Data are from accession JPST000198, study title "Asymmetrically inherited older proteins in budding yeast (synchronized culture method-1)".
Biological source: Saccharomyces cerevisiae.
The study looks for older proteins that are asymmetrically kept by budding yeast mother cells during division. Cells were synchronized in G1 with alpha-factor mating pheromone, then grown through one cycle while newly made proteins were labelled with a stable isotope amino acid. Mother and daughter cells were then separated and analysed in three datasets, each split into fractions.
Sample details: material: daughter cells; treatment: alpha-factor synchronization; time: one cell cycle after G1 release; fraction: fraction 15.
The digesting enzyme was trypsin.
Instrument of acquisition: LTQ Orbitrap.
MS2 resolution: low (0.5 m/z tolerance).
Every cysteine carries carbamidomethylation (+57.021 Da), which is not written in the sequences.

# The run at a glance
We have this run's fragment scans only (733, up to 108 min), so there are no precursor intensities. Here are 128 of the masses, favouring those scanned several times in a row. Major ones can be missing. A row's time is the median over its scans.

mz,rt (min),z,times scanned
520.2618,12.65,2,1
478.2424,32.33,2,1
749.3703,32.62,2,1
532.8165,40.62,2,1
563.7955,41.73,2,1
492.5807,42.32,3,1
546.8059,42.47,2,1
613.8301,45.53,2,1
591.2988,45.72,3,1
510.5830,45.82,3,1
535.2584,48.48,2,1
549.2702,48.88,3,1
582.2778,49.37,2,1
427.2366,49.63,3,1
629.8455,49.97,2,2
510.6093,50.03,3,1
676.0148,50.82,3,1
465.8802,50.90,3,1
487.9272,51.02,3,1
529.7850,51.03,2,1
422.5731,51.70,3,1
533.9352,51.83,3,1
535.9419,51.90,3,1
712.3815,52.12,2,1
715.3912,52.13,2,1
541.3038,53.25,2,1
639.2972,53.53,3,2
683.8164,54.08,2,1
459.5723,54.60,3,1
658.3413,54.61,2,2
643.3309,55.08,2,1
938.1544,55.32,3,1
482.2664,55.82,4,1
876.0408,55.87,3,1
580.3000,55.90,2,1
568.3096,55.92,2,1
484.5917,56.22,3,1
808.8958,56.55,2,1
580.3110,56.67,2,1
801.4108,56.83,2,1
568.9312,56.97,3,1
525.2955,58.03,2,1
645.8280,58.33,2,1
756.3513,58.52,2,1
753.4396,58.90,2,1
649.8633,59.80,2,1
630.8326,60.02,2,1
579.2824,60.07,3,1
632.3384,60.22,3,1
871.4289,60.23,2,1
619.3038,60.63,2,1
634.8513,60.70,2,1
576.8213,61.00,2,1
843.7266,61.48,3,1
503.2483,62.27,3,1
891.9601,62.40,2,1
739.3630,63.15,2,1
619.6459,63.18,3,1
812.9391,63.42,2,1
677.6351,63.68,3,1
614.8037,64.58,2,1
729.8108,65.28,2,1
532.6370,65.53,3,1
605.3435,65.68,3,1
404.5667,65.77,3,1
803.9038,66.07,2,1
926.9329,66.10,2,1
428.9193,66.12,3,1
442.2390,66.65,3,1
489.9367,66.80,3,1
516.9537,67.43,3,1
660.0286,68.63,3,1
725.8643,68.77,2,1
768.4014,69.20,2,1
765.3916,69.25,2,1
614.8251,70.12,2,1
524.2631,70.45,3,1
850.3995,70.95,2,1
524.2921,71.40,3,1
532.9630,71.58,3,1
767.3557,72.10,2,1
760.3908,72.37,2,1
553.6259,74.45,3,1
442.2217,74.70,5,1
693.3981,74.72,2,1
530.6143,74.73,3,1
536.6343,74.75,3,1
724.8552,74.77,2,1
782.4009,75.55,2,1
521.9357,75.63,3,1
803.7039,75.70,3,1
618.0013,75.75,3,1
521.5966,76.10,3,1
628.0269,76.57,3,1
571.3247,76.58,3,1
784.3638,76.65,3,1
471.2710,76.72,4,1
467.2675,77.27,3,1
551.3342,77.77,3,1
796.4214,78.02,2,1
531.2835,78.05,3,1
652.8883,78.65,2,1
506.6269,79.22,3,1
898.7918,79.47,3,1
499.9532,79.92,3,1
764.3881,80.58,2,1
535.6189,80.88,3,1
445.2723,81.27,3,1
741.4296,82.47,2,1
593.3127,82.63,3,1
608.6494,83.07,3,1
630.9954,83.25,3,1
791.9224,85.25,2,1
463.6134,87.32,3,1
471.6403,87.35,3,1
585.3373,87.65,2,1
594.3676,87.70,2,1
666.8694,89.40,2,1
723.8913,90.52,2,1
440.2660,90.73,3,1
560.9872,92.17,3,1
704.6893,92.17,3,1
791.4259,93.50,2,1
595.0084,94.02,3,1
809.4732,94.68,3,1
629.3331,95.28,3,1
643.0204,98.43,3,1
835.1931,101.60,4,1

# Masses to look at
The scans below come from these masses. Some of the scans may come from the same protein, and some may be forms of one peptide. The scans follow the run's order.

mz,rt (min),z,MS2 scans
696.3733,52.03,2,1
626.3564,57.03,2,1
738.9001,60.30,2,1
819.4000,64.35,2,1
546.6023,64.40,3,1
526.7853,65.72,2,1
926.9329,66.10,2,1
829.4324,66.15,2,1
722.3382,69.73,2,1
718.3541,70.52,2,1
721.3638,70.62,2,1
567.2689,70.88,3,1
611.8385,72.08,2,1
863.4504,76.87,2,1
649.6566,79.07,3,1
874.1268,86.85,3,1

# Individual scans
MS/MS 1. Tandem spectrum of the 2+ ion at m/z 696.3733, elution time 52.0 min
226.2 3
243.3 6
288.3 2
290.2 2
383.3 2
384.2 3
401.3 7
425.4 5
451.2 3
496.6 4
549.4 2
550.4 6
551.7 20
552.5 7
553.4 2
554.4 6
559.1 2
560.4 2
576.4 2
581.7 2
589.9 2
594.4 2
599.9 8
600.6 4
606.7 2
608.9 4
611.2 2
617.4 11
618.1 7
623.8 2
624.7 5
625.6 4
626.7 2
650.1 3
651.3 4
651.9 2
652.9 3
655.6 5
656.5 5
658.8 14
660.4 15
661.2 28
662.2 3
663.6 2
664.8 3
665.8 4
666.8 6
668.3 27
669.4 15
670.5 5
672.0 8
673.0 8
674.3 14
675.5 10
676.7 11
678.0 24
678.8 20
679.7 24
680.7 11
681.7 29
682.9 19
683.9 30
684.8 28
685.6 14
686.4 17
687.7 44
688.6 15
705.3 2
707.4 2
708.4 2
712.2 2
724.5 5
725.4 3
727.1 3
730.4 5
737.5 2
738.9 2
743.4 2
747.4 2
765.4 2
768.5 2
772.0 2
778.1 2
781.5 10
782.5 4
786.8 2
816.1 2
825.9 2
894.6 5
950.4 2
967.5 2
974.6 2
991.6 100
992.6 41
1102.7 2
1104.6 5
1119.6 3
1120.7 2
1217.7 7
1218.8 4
Possible sequences:
1. SANQPLINEHLR (secure)
Protein: Chitin synthase regulator SKT5 (SKT5, P34226)
Matched peaks: y8 at 991.6, p-18^2 at 687.7, y8 M+1 at 992.6, y5 at 668.3, y5 M+1 at 669.4, y10^2 at 617.4, y6 at 781.5, b4 at 401.3, b11 at 1217.7, y4 at 554.4, y7 at 894.6, b7 at 724.5, y3 at 425.4, b10 at 1104.6, y6 M+1 at 782.5, b11 M+1 at 1218.8, y9 at 1119.6, b7 M+1 at 725.4, b4-17 at 384.2, y9^2 at 560.4, b4-18 at 383.3, y2 at 288.3, b7-17 at 707.4, b9-17 at 950.4, y9 M+1 at 1120.7

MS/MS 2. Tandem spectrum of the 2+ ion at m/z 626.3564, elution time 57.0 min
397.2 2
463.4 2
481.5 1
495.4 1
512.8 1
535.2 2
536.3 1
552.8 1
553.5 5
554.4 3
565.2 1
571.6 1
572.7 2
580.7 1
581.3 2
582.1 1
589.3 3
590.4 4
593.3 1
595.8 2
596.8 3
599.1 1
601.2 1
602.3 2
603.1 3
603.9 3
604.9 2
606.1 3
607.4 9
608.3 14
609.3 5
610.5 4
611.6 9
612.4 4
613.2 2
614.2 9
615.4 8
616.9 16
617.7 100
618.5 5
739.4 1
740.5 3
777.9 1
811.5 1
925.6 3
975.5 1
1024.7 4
Possible sequences:
1. QVVNAETLHLK (secure)
Protein: Probable GTPase-activating protein GYL1 (GYL1, Q04322)
Matched peaks: p-18^2 at 617.7, y5 at 611.6, y9 at 1024.7, y5 M+1 at 612.4, y6 at 740.5, y8 at 925.6, y8^2 at 463.4, y3 at 397.2

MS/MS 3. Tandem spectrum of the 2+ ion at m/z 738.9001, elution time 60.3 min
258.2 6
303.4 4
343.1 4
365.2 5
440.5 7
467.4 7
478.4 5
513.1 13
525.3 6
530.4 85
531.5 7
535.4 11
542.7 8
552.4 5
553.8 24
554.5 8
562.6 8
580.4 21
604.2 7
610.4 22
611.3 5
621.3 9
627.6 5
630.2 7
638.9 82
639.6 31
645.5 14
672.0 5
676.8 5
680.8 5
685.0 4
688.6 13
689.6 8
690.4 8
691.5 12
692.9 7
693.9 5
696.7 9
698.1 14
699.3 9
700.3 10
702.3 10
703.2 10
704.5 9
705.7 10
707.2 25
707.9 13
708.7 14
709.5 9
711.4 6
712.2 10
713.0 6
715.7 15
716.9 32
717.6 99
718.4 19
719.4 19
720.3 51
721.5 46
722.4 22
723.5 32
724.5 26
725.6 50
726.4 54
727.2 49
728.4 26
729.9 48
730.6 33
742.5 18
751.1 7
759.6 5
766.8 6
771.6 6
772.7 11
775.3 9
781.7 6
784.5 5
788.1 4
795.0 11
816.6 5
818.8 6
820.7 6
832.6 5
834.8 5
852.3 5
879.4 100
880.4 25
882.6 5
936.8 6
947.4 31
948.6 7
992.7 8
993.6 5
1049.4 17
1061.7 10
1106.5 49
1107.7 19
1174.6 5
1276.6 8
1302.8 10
Possible sequences:
1. TVGIGGLHPDNIQR (secure)
Protein: Thiamine biosynthetic bifunctional enzyme (THI6, P41835)
Matched peaks: y7 at 879.4, y4 at 530.4, y12^2 at 638.9, y10 at 1106.5, p-18^2 at 729.9, b10 at 947.4, y7 M+1 at 880.4, y10^2 at 553.8, y11^2 at 610.4, b7-18 at 580.4, y10 M+1 at 1107.7, y6 at 742.5, y9 at 1049.4, y5 at 645.5, y13^2 at 688.6, b13 at 1302.8, b11 at 1061.7, y12 at 1276.6, y7^2 at 440.5, y4 M+1 at 531.5, b6-18 at 467.4, b10 M+1 at 948.6, b3 at 258.2, y9^2 at 525.3, b9 at 832.6, b12 at 1174.6, y2 at 303.4, a4 at 343.1

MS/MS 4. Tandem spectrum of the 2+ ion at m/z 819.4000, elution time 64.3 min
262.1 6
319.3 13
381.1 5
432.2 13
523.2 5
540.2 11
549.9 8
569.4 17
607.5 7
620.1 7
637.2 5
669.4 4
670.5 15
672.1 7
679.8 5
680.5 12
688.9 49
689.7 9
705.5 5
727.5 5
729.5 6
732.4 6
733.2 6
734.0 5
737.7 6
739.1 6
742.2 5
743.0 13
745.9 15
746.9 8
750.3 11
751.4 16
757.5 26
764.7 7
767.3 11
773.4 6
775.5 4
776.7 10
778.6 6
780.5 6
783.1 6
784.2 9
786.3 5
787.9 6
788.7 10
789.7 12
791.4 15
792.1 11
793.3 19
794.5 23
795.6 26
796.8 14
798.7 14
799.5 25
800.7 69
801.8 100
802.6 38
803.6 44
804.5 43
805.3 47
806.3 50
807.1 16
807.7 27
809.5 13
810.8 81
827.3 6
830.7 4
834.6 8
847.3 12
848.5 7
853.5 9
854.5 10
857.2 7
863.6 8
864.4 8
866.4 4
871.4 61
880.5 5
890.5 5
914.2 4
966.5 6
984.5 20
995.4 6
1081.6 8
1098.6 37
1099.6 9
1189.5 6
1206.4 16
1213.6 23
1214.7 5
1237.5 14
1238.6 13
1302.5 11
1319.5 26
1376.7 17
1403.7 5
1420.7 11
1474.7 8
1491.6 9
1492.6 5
Possible sequences:
1. FNYDNLNSTHLTAK (secure)
Protein: Protein PSP1 (PSP1, P50896)
Matched peaks: p-18^2 at 810.8, y8 at 871.4, y12^2 at 688.9, y10 at 1098.6, y7 at 757.5, b11 at 1319.5, y11 at 1213.6, y9 at 984.5, y5 at 569.4, y12 at 1376.7, b10 at 1206.4, y13^2 at 745.9, y3 at 319.3, y4 at 432.2, b11-17 at 1302.5, b6-17 at 750.3, b6 at 767.3, b12 at 1420.7, b4 at 540.2, b13 at 1491.6, y10 M+1 at 1099.6, b7-17 at 864.4, y10^2 at 549.9, b13-17 at 1474.7, y11^2 at 607.5, b10-17 at 1189.5, b2 at 262.1, y9-18 at 966.5, b13 M+1 at 1492.6, b4-17 at 523.2, y11 M+1 at 1214.7, b12-17 at 1403.7, b5-17 at 637.2

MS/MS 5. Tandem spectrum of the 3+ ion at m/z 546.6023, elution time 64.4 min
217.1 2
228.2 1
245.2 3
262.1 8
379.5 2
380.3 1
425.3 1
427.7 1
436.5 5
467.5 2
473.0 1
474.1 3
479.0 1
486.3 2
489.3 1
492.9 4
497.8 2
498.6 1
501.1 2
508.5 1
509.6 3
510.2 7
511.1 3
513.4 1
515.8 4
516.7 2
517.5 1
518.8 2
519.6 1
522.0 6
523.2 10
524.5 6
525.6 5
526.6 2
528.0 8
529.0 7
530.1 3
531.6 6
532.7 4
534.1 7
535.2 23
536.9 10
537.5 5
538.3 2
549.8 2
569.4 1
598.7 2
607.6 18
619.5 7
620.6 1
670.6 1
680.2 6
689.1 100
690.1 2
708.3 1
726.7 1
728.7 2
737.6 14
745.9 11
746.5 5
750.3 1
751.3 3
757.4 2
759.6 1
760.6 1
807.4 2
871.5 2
The same neutral mass as scan 4, at another charge and at about the same time. The peaks in common include that scan's b2, y11^2, y12^2 and y13^2.
Possible sequences:
1. FNYDNLNSTHLTAK (secure)
Protein: Protein PSP1 (PSP1, P50896)
Matched peaks: y12^2 at 689.1, b9^2 at 535.2, y11^2 at 607.6, b13-18^2 or y13-17^2 at 737.6, y13^2 at 745.9, b4-17 at 523.2, b2 at 262.1, y8^2 at 436.5, y9^2 at 492.9

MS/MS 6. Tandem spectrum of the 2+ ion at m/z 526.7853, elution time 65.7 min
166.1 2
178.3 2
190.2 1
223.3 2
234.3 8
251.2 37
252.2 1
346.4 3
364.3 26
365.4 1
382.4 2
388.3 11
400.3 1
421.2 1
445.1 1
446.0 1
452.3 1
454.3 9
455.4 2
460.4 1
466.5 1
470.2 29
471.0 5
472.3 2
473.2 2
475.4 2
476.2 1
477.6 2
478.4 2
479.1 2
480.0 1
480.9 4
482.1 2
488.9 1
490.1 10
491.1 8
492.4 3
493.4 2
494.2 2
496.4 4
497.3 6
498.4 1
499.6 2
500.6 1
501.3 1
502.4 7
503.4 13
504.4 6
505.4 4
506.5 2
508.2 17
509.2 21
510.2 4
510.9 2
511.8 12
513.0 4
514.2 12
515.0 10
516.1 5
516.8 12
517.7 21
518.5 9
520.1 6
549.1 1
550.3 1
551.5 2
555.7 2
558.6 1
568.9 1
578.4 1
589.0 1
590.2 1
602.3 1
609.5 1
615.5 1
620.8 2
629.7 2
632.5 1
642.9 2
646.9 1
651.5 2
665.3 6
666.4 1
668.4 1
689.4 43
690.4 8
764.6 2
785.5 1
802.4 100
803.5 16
Possible sequences:
1. IHLWDVNR (secure)
Protein: Protein SOF1 (SOF1, P33750)
Matched peaks: y6 at 802.4, y5 at 689.4, b2 at 251.2, y7^2 at 470.2, b3 at 364.3, p-18^2 at 517.7, y6 M+1 at 803.5, y4 at 503.4, y3 at 388.3, y5 M+1 at 690.4, b5 at 665.3, y4 M+1 at 504.4, b6 at 764.6, a2 at 223.3, b3 M+1 at 365.4, b5 M+1 at 666.4

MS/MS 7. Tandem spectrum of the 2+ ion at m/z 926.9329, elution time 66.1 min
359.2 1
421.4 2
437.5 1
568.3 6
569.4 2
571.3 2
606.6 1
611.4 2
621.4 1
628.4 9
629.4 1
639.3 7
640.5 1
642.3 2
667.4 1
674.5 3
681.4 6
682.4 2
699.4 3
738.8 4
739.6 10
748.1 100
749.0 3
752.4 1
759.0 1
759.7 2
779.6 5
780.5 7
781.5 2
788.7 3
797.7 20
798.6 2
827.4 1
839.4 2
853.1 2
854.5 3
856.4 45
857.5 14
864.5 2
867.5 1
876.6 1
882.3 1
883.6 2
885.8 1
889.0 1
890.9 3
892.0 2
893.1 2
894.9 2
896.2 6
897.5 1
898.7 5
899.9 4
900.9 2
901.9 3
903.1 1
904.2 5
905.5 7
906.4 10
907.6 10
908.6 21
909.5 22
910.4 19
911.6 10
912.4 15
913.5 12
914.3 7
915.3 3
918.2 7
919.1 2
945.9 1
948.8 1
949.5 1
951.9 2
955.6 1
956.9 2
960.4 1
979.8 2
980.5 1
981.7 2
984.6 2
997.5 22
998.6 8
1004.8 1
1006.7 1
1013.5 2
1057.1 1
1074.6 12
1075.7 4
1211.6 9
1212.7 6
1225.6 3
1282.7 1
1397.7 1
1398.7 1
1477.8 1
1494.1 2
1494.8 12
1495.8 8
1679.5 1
Possible sequences:
1. MQVPGEHFAPMGPNGQR (secure)
Protein: SED5-binding protein 3 (SFB3, P38810)
Matched peaks: y14^2 at 748.1, y8 at 856.4, b9 at 997.5, b8-17 at 909.5, y15^2 at 797.7, y8 M+1 at 857.5, y14 at 1494.8, y10 at 1074.6, y11 at 1211.6, y6 at 628.4, b9 M+1 at 998.6, y14 M+1 at 1495.8, p-18^2 at 918.2, y11 M+1 at 1212.7, b7 at 779.6, y10 M+1 at 1075.7, b11 at 1225.6, y13^2 at 699.4, y6 M+1 at 629.4

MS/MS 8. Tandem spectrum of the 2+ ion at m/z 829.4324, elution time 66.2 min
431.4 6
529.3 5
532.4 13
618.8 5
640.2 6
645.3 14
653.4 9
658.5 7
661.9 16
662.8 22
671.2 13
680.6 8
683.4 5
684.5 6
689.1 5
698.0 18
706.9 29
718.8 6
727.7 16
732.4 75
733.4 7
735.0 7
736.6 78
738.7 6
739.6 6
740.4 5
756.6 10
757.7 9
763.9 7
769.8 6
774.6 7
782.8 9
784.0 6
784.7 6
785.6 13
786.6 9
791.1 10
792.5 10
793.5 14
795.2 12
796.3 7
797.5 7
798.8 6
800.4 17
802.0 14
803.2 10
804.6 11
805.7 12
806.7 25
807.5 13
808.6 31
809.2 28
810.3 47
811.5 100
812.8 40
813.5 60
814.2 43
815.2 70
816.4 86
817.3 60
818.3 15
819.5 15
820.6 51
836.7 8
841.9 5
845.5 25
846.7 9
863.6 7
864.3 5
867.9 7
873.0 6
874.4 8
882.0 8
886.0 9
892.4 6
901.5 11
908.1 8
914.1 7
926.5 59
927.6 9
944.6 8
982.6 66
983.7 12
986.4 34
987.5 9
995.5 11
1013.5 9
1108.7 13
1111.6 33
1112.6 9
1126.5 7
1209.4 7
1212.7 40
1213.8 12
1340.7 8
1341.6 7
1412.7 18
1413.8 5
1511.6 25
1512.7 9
Possible sequences:
1. SVMQTEHISLTNAVK (secure)
Protein: Mitochondrial ornithine transporter 1 (ORT1, Q12375)
Matched peaks: y13^2 at 736.6, y7 at 732.4, y9 at 982.6, b8 at 926.5, p-18^2 at 820.6, y11 at 1212.7, y10 at 1111.6, b13^2 at 706.9, y8 at 845.5, b14 at 1511.6, b13 at 1412.7, y6 at 645.3, y5 at 532.4, y9 M+1 at 983.7, y11 M+1 at 1213.8, b9-18 at 995.5, b14^2 at 756.6, b9 at 1013.5, b8 M+1 at 927.6, b14 M+1 at 1512.7, y10 M+1 at 1112.6, y12 at 1340.7, y7 M+1 at 733.4, b10 at 1126.5, y4 at 431.4, b13 M+1 at 1413.8, b5-18 at 529.3

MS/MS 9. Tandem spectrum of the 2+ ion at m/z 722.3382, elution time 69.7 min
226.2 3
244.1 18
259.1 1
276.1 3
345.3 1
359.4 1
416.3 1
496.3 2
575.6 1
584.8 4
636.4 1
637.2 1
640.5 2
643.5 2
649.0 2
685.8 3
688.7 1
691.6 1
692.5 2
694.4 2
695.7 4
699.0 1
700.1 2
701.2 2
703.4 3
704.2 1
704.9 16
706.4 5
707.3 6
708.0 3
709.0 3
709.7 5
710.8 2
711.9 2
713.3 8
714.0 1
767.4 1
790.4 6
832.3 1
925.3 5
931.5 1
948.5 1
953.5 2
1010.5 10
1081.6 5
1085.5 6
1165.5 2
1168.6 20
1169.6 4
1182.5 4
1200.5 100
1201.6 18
Possible sequences:
1. FQSAGYFFHDPK (secure)
Protein: 4-aminobutyrate aminotransferase (UGA1, P17649)
Matched peaks: b10 at 1200.5, y10 at 1168.6, b10 M+1 at 1201.6, y2 at 244.1, y8 at 1010.5, p-18^2 at 713.3, b9 at 1085.5, y6 at 790.4, y9 at 1081.6, b10-18 at 1182.5, y10^2 at 584.8, y10 M+1 at 1169.6, b2 at 276.1, y2-18 at 226.2, y7 at 953.5, b4-18 at 416.3, b2-17 at 259.1

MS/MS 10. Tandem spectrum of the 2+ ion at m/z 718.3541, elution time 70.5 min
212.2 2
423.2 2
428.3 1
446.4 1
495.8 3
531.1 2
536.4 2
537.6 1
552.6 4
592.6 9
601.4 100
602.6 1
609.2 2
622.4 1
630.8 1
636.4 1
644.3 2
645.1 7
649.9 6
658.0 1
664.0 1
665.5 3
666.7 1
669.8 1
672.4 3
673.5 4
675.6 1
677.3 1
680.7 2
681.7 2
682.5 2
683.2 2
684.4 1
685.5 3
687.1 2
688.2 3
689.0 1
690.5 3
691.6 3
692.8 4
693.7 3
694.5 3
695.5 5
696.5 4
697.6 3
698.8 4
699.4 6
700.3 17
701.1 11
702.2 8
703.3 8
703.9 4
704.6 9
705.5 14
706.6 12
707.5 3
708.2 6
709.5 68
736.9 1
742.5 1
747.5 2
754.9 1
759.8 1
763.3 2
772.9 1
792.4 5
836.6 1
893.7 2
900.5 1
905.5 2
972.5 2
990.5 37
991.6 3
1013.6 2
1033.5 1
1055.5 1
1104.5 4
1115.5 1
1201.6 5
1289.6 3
Possible sequences:
1. FSPNPGYHLFEK (secure)
Protein: Putative glucokinase-2 (EMI2, Q04409)
Matched peaks: y10^2 at 601.4, p-18^2 at 709.5, y8 at 990.5, y10-18^2 at 592.6, y10 at 1201.6, y9 at 1104.5, y5 at 673.5, y8 M+1 at 991.6, b11 at 1289.6, y8^2 at 495.8, y3 at 423.2

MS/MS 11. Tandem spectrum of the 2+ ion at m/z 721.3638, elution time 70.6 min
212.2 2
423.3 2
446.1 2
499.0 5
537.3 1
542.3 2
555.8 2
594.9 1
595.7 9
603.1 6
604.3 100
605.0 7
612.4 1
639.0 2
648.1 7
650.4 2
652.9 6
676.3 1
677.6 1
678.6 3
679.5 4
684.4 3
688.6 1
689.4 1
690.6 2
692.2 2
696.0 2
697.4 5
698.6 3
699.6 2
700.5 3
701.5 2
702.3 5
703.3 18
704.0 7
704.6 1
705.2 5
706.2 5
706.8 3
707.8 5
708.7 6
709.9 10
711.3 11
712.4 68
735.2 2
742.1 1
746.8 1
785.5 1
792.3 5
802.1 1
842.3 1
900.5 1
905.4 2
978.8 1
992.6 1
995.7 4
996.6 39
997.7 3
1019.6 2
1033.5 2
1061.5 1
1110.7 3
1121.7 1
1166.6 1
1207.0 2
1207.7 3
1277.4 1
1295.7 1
Compared with scan 10, the neutral mass is about 6.02 Da heavier. Shifted by that mass, divided by the ion's charge: that scan's y5 to 679.5, y8 to 996.6, y9 to 1110.7, y10 to 1207.7, y10^2 to 604.3.
Possible sequences:
1. FSPNPGYHLFEK[Label:13C(6)] (secure)
Protein: Putative glucokinase-2 (EMI2, Q04409)
Matched peaks: y10^2 at 604.3, p-18^2 at 712.4, y8 at 996.6, y10-18^2 or y10-17^2 at 595.7, y11^2 at 648.1, y5 at 679.5, b9-18 at 995.7, y10 at 1207.7, y8 M+1 at 997.7, y9 at 1110.7

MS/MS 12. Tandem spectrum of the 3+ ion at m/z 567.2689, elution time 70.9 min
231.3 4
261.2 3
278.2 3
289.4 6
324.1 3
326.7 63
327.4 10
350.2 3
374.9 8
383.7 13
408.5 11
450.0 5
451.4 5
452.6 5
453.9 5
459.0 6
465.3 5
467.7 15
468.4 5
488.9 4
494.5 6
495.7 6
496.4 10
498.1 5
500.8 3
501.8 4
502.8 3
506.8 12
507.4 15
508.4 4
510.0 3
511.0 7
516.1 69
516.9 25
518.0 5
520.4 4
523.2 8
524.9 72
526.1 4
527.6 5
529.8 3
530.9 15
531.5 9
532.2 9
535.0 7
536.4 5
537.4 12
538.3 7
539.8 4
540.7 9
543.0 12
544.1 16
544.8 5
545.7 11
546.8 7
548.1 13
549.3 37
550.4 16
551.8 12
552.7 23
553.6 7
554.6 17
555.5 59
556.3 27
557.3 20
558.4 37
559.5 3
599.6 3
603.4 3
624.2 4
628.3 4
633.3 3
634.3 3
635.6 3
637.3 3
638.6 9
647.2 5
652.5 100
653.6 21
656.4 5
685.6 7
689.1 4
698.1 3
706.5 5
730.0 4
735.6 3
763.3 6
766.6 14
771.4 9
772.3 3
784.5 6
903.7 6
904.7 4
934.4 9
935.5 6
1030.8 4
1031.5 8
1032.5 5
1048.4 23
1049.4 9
Possible sequences:
1. WHSASSDYNPFLNR[Label:13C(6)] (secure)
Protein: Very-long-chain enoyl-CoA reductase (TSC13, Q99190)
Matched peaks: y5 at 652.5, b9^2 at 524.9, y5^2 at 326.7, y4 at 555.5, y4 M+1 at 556.3, b9 at 1048.4, y5 M+1 at 653.6, b8^2 at 467.7, y6 at 766.6, y4-18 at 537.4, y3 at 408.5, b8 at 934.4, b9 M+1 at 1049.4, b7 at 771.4, y8^2 at 523.2, b8 M+1 at 935.5, b6 at 656.4, b7 M+1 at 772.3, b2 at 324.1

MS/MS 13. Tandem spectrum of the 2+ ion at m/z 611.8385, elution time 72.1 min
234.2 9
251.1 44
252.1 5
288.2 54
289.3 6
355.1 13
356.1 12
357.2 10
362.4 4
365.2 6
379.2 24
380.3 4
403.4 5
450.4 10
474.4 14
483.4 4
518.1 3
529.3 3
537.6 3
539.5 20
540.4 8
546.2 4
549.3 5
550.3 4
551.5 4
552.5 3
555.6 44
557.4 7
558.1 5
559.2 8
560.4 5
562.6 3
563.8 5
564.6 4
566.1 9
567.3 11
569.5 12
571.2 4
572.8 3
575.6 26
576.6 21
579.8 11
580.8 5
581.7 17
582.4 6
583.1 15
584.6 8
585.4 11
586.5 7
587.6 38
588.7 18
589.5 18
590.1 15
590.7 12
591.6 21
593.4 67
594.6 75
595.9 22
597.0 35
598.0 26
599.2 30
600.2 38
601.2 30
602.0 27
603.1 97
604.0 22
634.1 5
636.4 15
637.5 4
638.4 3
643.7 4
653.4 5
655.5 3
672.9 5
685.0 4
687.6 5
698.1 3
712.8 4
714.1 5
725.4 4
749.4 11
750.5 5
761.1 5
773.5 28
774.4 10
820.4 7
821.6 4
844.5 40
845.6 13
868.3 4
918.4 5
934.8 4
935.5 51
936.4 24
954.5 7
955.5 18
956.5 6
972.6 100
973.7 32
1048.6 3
Possible sequences:
1. IHQAWLADLR (secure)
Protein: Uncharacterized protein YGR130C (YGR130C, P53278)
Matched peaks: y8 at 972.6, p-18^2 at 603.1, y2 at 288.2, b8 at 935.5, b2 at 251.1, y9^2 at 555.6, y7 at 844.5, y8 M+1 at 973.7, y6 at 773.5, b8 M+1 at 936.4, b3 at 379.2, y8-17 at 955.5, b5 at 636.4, y4 at 474.4, y7 M+1 at 845.6, b6 at 749.4, b4 at 450.4, y6 M+1 at 774.4, b7 at 820.4, y8-18 at 954.5, y8-17 M+1 at 956.5, b6 M+1 at 750.5, y3 at 403.4, b5 M+1 at 637.5, b3 M+1 at 380.3, b9 at 1048.6

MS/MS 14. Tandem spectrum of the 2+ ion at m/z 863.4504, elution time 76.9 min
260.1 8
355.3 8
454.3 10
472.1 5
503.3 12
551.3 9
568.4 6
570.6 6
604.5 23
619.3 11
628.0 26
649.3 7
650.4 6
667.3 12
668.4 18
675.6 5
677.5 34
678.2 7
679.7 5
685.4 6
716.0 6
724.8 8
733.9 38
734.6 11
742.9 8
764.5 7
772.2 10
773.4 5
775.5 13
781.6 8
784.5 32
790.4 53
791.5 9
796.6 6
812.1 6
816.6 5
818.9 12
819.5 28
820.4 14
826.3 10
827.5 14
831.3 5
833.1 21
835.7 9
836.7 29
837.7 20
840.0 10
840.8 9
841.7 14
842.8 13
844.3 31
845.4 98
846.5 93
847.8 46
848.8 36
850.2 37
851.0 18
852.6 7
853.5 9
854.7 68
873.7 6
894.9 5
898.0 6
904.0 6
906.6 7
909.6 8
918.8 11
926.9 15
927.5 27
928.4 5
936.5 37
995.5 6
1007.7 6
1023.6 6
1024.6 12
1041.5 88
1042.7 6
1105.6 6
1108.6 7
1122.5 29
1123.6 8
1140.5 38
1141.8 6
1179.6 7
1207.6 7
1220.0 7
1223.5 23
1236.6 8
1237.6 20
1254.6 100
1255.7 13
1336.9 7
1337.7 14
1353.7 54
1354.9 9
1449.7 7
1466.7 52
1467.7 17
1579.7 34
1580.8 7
Possible sequences:
1. SATIVNVNHWTNELK (secure)
Protein: Proteasome activator BLM10 (BLM10, P43583)
Matched peaks: y10 at 1254.6, y8 at 1041.5, p-18^2 at 854.7, y11 at 1353.7, y6 at 790.4, y12 or b13 at 1466.7, y12^2 or b13^2 at 733.9, y9 at 1140.5, b9 at 936.5, y11^2 at 677.5, b14 at 1579.7, y13^2 at 784.5, b10 at 1122.5, y7 at 927.5, y10^2 at 628.0, y5 at 604.5, b11 at 1223.5, y10-17 at 1237.6, b7-17 or y11-18^2 at 668.4, b12 at 1337.7, y10 M+1 at 1255.7, y4 at 503.3, b7-18 at 667.3, y8-17 at 1024.6, b5-18 at 454.3, y6 M+1 at 791.5, y11 M+1 at 1354.9, b10 M+1 at 1123.6, y7-18 at 909.6, b4-18 at 355.3, y10-18 at 1236.6, b14 M+1 at 1580.8, b10-17 at 1105.6, b6-18 at 568.4, y8 M+1 at 1042.7, y8-18 at 1023.6, b7 at 685.4, b5 at 472.1, y7 M+1 at 928.4

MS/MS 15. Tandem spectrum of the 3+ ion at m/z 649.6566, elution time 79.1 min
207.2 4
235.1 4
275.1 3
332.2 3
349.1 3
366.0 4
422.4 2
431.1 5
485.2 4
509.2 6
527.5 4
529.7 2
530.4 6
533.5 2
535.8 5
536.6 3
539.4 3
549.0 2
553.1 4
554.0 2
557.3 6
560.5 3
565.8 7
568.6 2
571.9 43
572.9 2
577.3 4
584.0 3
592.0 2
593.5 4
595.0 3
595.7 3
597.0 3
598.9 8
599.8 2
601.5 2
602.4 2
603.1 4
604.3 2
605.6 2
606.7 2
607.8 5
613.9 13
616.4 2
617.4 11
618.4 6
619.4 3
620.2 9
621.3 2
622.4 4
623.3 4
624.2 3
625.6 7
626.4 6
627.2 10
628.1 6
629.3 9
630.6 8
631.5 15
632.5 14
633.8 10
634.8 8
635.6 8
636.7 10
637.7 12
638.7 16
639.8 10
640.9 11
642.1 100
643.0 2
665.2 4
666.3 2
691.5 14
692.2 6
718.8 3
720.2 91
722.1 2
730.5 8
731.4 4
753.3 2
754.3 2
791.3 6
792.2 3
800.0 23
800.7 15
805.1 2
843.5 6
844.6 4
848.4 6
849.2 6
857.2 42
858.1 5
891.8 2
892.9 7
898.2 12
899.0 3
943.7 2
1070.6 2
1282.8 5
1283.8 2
Possible sequences:
1. YANCGVPDQVIISHAFR (secure)
Protein: tRNA (32-2'-O)-methyltransferase regulator TRM732 (TRM732, Q03496)
Matched peaks: y11^2 at 642.1, y13^2 at 720.2, y15^3 at 571.9, y15^2 at 857.2, y14^2 at 800.0, y12^2 at 691.5, y5 at 617.4, y6 at 730.5, y7 at 843.5, b4 at 509.2, y4 at 530.4, y9^2 at 535.8, y11 at 1282.8, y7 M+1 at 844.6, b6 at 665.2, y10^2 at 593.5, y6 M+1 at 731.4, a2 at 207.2, b2 at 235.1, b3 at 349.1, y11 M+1 at 1283.8, b6 M+1 at 666.3, y9 at 1070.6

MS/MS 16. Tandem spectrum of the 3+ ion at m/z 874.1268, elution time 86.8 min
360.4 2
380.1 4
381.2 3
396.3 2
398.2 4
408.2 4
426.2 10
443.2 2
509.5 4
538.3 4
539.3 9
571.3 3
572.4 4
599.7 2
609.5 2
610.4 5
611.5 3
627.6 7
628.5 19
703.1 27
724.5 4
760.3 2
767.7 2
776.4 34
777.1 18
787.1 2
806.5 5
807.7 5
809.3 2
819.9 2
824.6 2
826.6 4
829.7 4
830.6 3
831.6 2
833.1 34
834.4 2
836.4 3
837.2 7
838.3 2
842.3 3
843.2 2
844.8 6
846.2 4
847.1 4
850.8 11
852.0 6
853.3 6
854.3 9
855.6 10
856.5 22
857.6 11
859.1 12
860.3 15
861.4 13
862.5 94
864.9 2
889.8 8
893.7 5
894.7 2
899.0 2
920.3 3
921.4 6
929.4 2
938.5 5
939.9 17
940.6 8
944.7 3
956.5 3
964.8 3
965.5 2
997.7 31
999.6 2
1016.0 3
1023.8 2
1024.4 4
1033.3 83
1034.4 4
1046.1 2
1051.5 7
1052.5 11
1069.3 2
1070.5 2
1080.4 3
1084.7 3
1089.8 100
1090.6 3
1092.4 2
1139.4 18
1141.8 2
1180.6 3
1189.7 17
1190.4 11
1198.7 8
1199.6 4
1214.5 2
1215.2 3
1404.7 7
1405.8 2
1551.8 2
Possible sequences:
1. QNTVIADTLIFPTNQASPHHIFR (secure)
Protein: NADP-dependent 3-hydroxy acid dehydrogenase (YMR226C, Q05016)
Matched peaks: y19^2 at 1089.8, y18^2 at 1033.3, y14^2 at 833.1, y13^2 at 776.4, y17^2 at 997.7, y12^2 at 703.1, y20^2 at 1139.4, y16^2 at 939.9, y21^2 or y10-17 at 1189.7, b10-17 at 1052.5, b16-18^2 at 855.6, b4-17 at 426.2, b5-17 at 539.3, b11-18 at 1198.7, y12 at 1404.7, b9-18 at 938.5, y6 at 806.5, b6-17 at 610.4, b5-18 at 538.3, b11-18 M+1 at 1199.6, y4 at 572.4, y13 at 1551.8, y12 M+1 at 1405.8

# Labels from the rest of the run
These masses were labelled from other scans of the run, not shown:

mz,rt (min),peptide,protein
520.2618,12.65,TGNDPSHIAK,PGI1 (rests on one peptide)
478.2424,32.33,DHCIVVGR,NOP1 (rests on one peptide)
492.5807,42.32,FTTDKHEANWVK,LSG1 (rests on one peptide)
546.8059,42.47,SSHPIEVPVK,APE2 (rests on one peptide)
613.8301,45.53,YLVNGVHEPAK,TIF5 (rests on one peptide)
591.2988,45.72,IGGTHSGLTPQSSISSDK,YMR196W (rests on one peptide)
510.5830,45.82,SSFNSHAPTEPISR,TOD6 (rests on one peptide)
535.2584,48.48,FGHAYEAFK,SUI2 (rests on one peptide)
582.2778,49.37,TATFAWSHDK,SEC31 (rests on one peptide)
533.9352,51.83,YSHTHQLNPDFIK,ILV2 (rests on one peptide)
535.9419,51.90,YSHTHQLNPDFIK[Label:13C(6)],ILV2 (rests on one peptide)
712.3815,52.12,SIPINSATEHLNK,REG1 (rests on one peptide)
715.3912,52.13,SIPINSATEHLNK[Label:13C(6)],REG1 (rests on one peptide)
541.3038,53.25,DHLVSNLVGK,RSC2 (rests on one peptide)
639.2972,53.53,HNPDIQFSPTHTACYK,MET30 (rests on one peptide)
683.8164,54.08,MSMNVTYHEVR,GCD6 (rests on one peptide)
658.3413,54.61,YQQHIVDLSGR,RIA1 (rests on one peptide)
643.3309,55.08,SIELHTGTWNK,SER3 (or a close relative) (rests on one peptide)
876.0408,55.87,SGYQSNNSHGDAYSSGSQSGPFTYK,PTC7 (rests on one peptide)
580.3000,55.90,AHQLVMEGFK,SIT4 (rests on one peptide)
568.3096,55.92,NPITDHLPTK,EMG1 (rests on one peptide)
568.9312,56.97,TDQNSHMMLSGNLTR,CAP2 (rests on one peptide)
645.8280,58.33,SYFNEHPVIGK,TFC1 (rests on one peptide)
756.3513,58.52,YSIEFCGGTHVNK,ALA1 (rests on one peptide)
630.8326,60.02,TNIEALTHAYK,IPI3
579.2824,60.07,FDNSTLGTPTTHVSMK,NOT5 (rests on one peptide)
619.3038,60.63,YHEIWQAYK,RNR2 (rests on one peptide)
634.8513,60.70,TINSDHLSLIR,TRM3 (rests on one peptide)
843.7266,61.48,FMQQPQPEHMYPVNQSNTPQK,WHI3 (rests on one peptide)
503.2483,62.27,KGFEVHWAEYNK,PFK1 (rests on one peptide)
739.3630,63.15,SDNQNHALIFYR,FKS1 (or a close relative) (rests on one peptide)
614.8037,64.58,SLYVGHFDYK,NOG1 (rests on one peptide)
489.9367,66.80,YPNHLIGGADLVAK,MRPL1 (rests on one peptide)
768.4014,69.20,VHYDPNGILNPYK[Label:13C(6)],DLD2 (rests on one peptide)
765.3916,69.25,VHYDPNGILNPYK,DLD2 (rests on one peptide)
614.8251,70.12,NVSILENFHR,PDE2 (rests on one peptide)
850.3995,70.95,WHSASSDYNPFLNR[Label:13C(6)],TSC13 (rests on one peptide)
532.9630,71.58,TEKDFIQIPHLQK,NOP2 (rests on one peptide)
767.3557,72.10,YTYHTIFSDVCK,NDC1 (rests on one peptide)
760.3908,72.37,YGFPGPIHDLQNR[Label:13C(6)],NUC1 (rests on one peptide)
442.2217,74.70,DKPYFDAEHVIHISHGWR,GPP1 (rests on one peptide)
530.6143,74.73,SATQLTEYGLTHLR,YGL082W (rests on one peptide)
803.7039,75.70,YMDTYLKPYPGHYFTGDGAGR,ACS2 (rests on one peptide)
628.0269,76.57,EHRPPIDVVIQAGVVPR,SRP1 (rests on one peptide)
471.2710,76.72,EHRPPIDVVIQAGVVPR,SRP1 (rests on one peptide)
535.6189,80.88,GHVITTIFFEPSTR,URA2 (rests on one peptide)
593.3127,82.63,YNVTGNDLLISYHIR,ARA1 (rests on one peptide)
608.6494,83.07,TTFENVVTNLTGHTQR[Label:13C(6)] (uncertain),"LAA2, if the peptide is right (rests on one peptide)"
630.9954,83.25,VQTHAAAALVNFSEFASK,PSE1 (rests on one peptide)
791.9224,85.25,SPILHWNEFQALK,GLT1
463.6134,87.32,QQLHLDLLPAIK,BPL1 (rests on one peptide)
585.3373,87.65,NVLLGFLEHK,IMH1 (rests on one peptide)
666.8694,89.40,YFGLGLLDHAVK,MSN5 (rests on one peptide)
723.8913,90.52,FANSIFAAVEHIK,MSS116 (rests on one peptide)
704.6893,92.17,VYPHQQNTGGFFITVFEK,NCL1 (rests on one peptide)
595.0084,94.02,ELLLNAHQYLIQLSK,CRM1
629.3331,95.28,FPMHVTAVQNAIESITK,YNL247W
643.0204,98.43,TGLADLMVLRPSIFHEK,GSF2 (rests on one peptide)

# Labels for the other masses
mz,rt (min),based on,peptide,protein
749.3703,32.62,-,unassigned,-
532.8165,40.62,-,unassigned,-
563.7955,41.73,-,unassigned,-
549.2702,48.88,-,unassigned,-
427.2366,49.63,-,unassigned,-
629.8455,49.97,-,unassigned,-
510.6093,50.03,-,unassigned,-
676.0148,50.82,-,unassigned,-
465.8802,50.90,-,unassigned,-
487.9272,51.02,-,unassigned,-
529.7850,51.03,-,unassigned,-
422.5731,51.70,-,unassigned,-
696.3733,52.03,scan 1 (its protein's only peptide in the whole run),SANQPLINEHLR,SKT5 (rests on one peptide)
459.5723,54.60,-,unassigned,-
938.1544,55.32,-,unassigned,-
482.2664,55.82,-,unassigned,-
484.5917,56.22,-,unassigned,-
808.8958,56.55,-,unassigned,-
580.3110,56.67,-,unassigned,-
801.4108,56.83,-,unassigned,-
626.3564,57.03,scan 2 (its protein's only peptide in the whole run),QVVNAETLHLK,GYL1 (rests on one peptide)
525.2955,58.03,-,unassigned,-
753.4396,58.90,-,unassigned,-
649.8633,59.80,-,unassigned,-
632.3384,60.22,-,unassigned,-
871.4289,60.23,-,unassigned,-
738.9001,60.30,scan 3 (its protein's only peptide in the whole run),TVGIGGLHPDNIQR,THI6 (rests on one peptide)
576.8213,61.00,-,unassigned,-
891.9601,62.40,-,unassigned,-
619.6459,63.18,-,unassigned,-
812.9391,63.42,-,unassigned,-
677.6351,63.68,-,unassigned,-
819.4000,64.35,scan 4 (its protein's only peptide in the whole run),FNYDNLNSTHLTAK,PSP1 (rests on one peptide)
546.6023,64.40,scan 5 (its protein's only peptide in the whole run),FNYDNLNSTHLTAK,PSP1 (rests on one peptide)
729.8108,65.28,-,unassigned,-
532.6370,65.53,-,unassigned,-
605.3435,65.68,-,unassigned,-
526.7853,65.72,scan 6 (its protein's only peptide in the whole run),IHLWDVNR,SOF1 (rests on one peptide)
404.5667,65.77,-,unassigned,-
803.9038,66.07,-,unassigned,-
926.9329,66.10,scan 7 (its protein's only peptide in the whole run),MQVPGEHFAPMGPNGQR,SFB3 (rests on one peptide)
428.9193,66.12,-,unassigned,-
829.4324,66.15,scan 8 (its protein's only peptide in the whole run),SVMQTEHISLTNAVK,ORT1 (rests on one peptide)
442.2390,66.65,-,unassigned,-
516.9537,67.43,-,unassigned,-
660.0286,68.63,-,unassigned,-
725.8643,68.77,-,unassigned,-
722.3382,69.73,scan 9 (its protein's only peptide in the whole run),FQSAGYFFHDPK,UGA1 (rests on one peptide)
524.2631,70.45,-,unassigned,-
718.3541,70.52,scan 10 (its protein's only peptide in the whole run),FSPNPGYHLFEK,EMI2 (rests on one peptide)
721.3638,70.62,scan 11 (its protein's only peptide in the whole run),FSPNPGYHLFEK[Label:13C(6)],EMI2 (rests on one peptide)
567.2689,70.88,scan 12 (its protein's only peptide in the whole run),WHSASSDYNPFLNR[Label:13C(6)],TSC13 (rests on one peptide)
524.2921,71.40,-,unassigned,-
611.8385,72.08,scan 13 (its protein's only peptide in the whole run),IHQAWLADLR,YGR130C (rests on one peptide)
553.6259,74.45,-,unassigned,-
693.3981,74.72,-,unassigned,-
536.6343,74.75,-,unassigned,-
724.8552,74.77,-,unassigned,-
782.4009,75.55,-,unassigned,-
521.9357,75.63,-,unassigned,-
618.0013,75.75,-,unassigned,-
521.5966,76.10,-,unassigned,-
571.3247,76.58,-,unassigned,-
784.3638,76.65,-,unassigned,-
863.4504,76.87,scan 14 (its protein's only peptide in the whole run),SATIVNVNHWTNELK,BLM10 (rests on one peptide)
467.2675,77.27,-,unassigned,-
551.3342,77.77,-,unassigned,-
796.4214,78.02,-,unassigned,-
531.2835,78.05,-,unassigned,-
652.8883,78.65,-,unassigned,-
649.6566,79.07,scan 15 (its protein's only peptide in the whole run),YANCGVPDQVIISHAFR,TRM732 (rests on one peptide)
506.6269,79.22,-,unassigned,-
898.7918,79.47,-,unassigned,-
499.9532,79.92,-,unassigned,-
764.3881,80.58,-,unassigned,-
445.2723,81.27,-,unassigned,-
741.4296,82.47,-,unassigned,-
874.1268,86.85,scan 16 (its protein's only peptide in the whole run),QNTVIADTLIFPTNQASPHHIFR,YMR226C (rests on one peptide)
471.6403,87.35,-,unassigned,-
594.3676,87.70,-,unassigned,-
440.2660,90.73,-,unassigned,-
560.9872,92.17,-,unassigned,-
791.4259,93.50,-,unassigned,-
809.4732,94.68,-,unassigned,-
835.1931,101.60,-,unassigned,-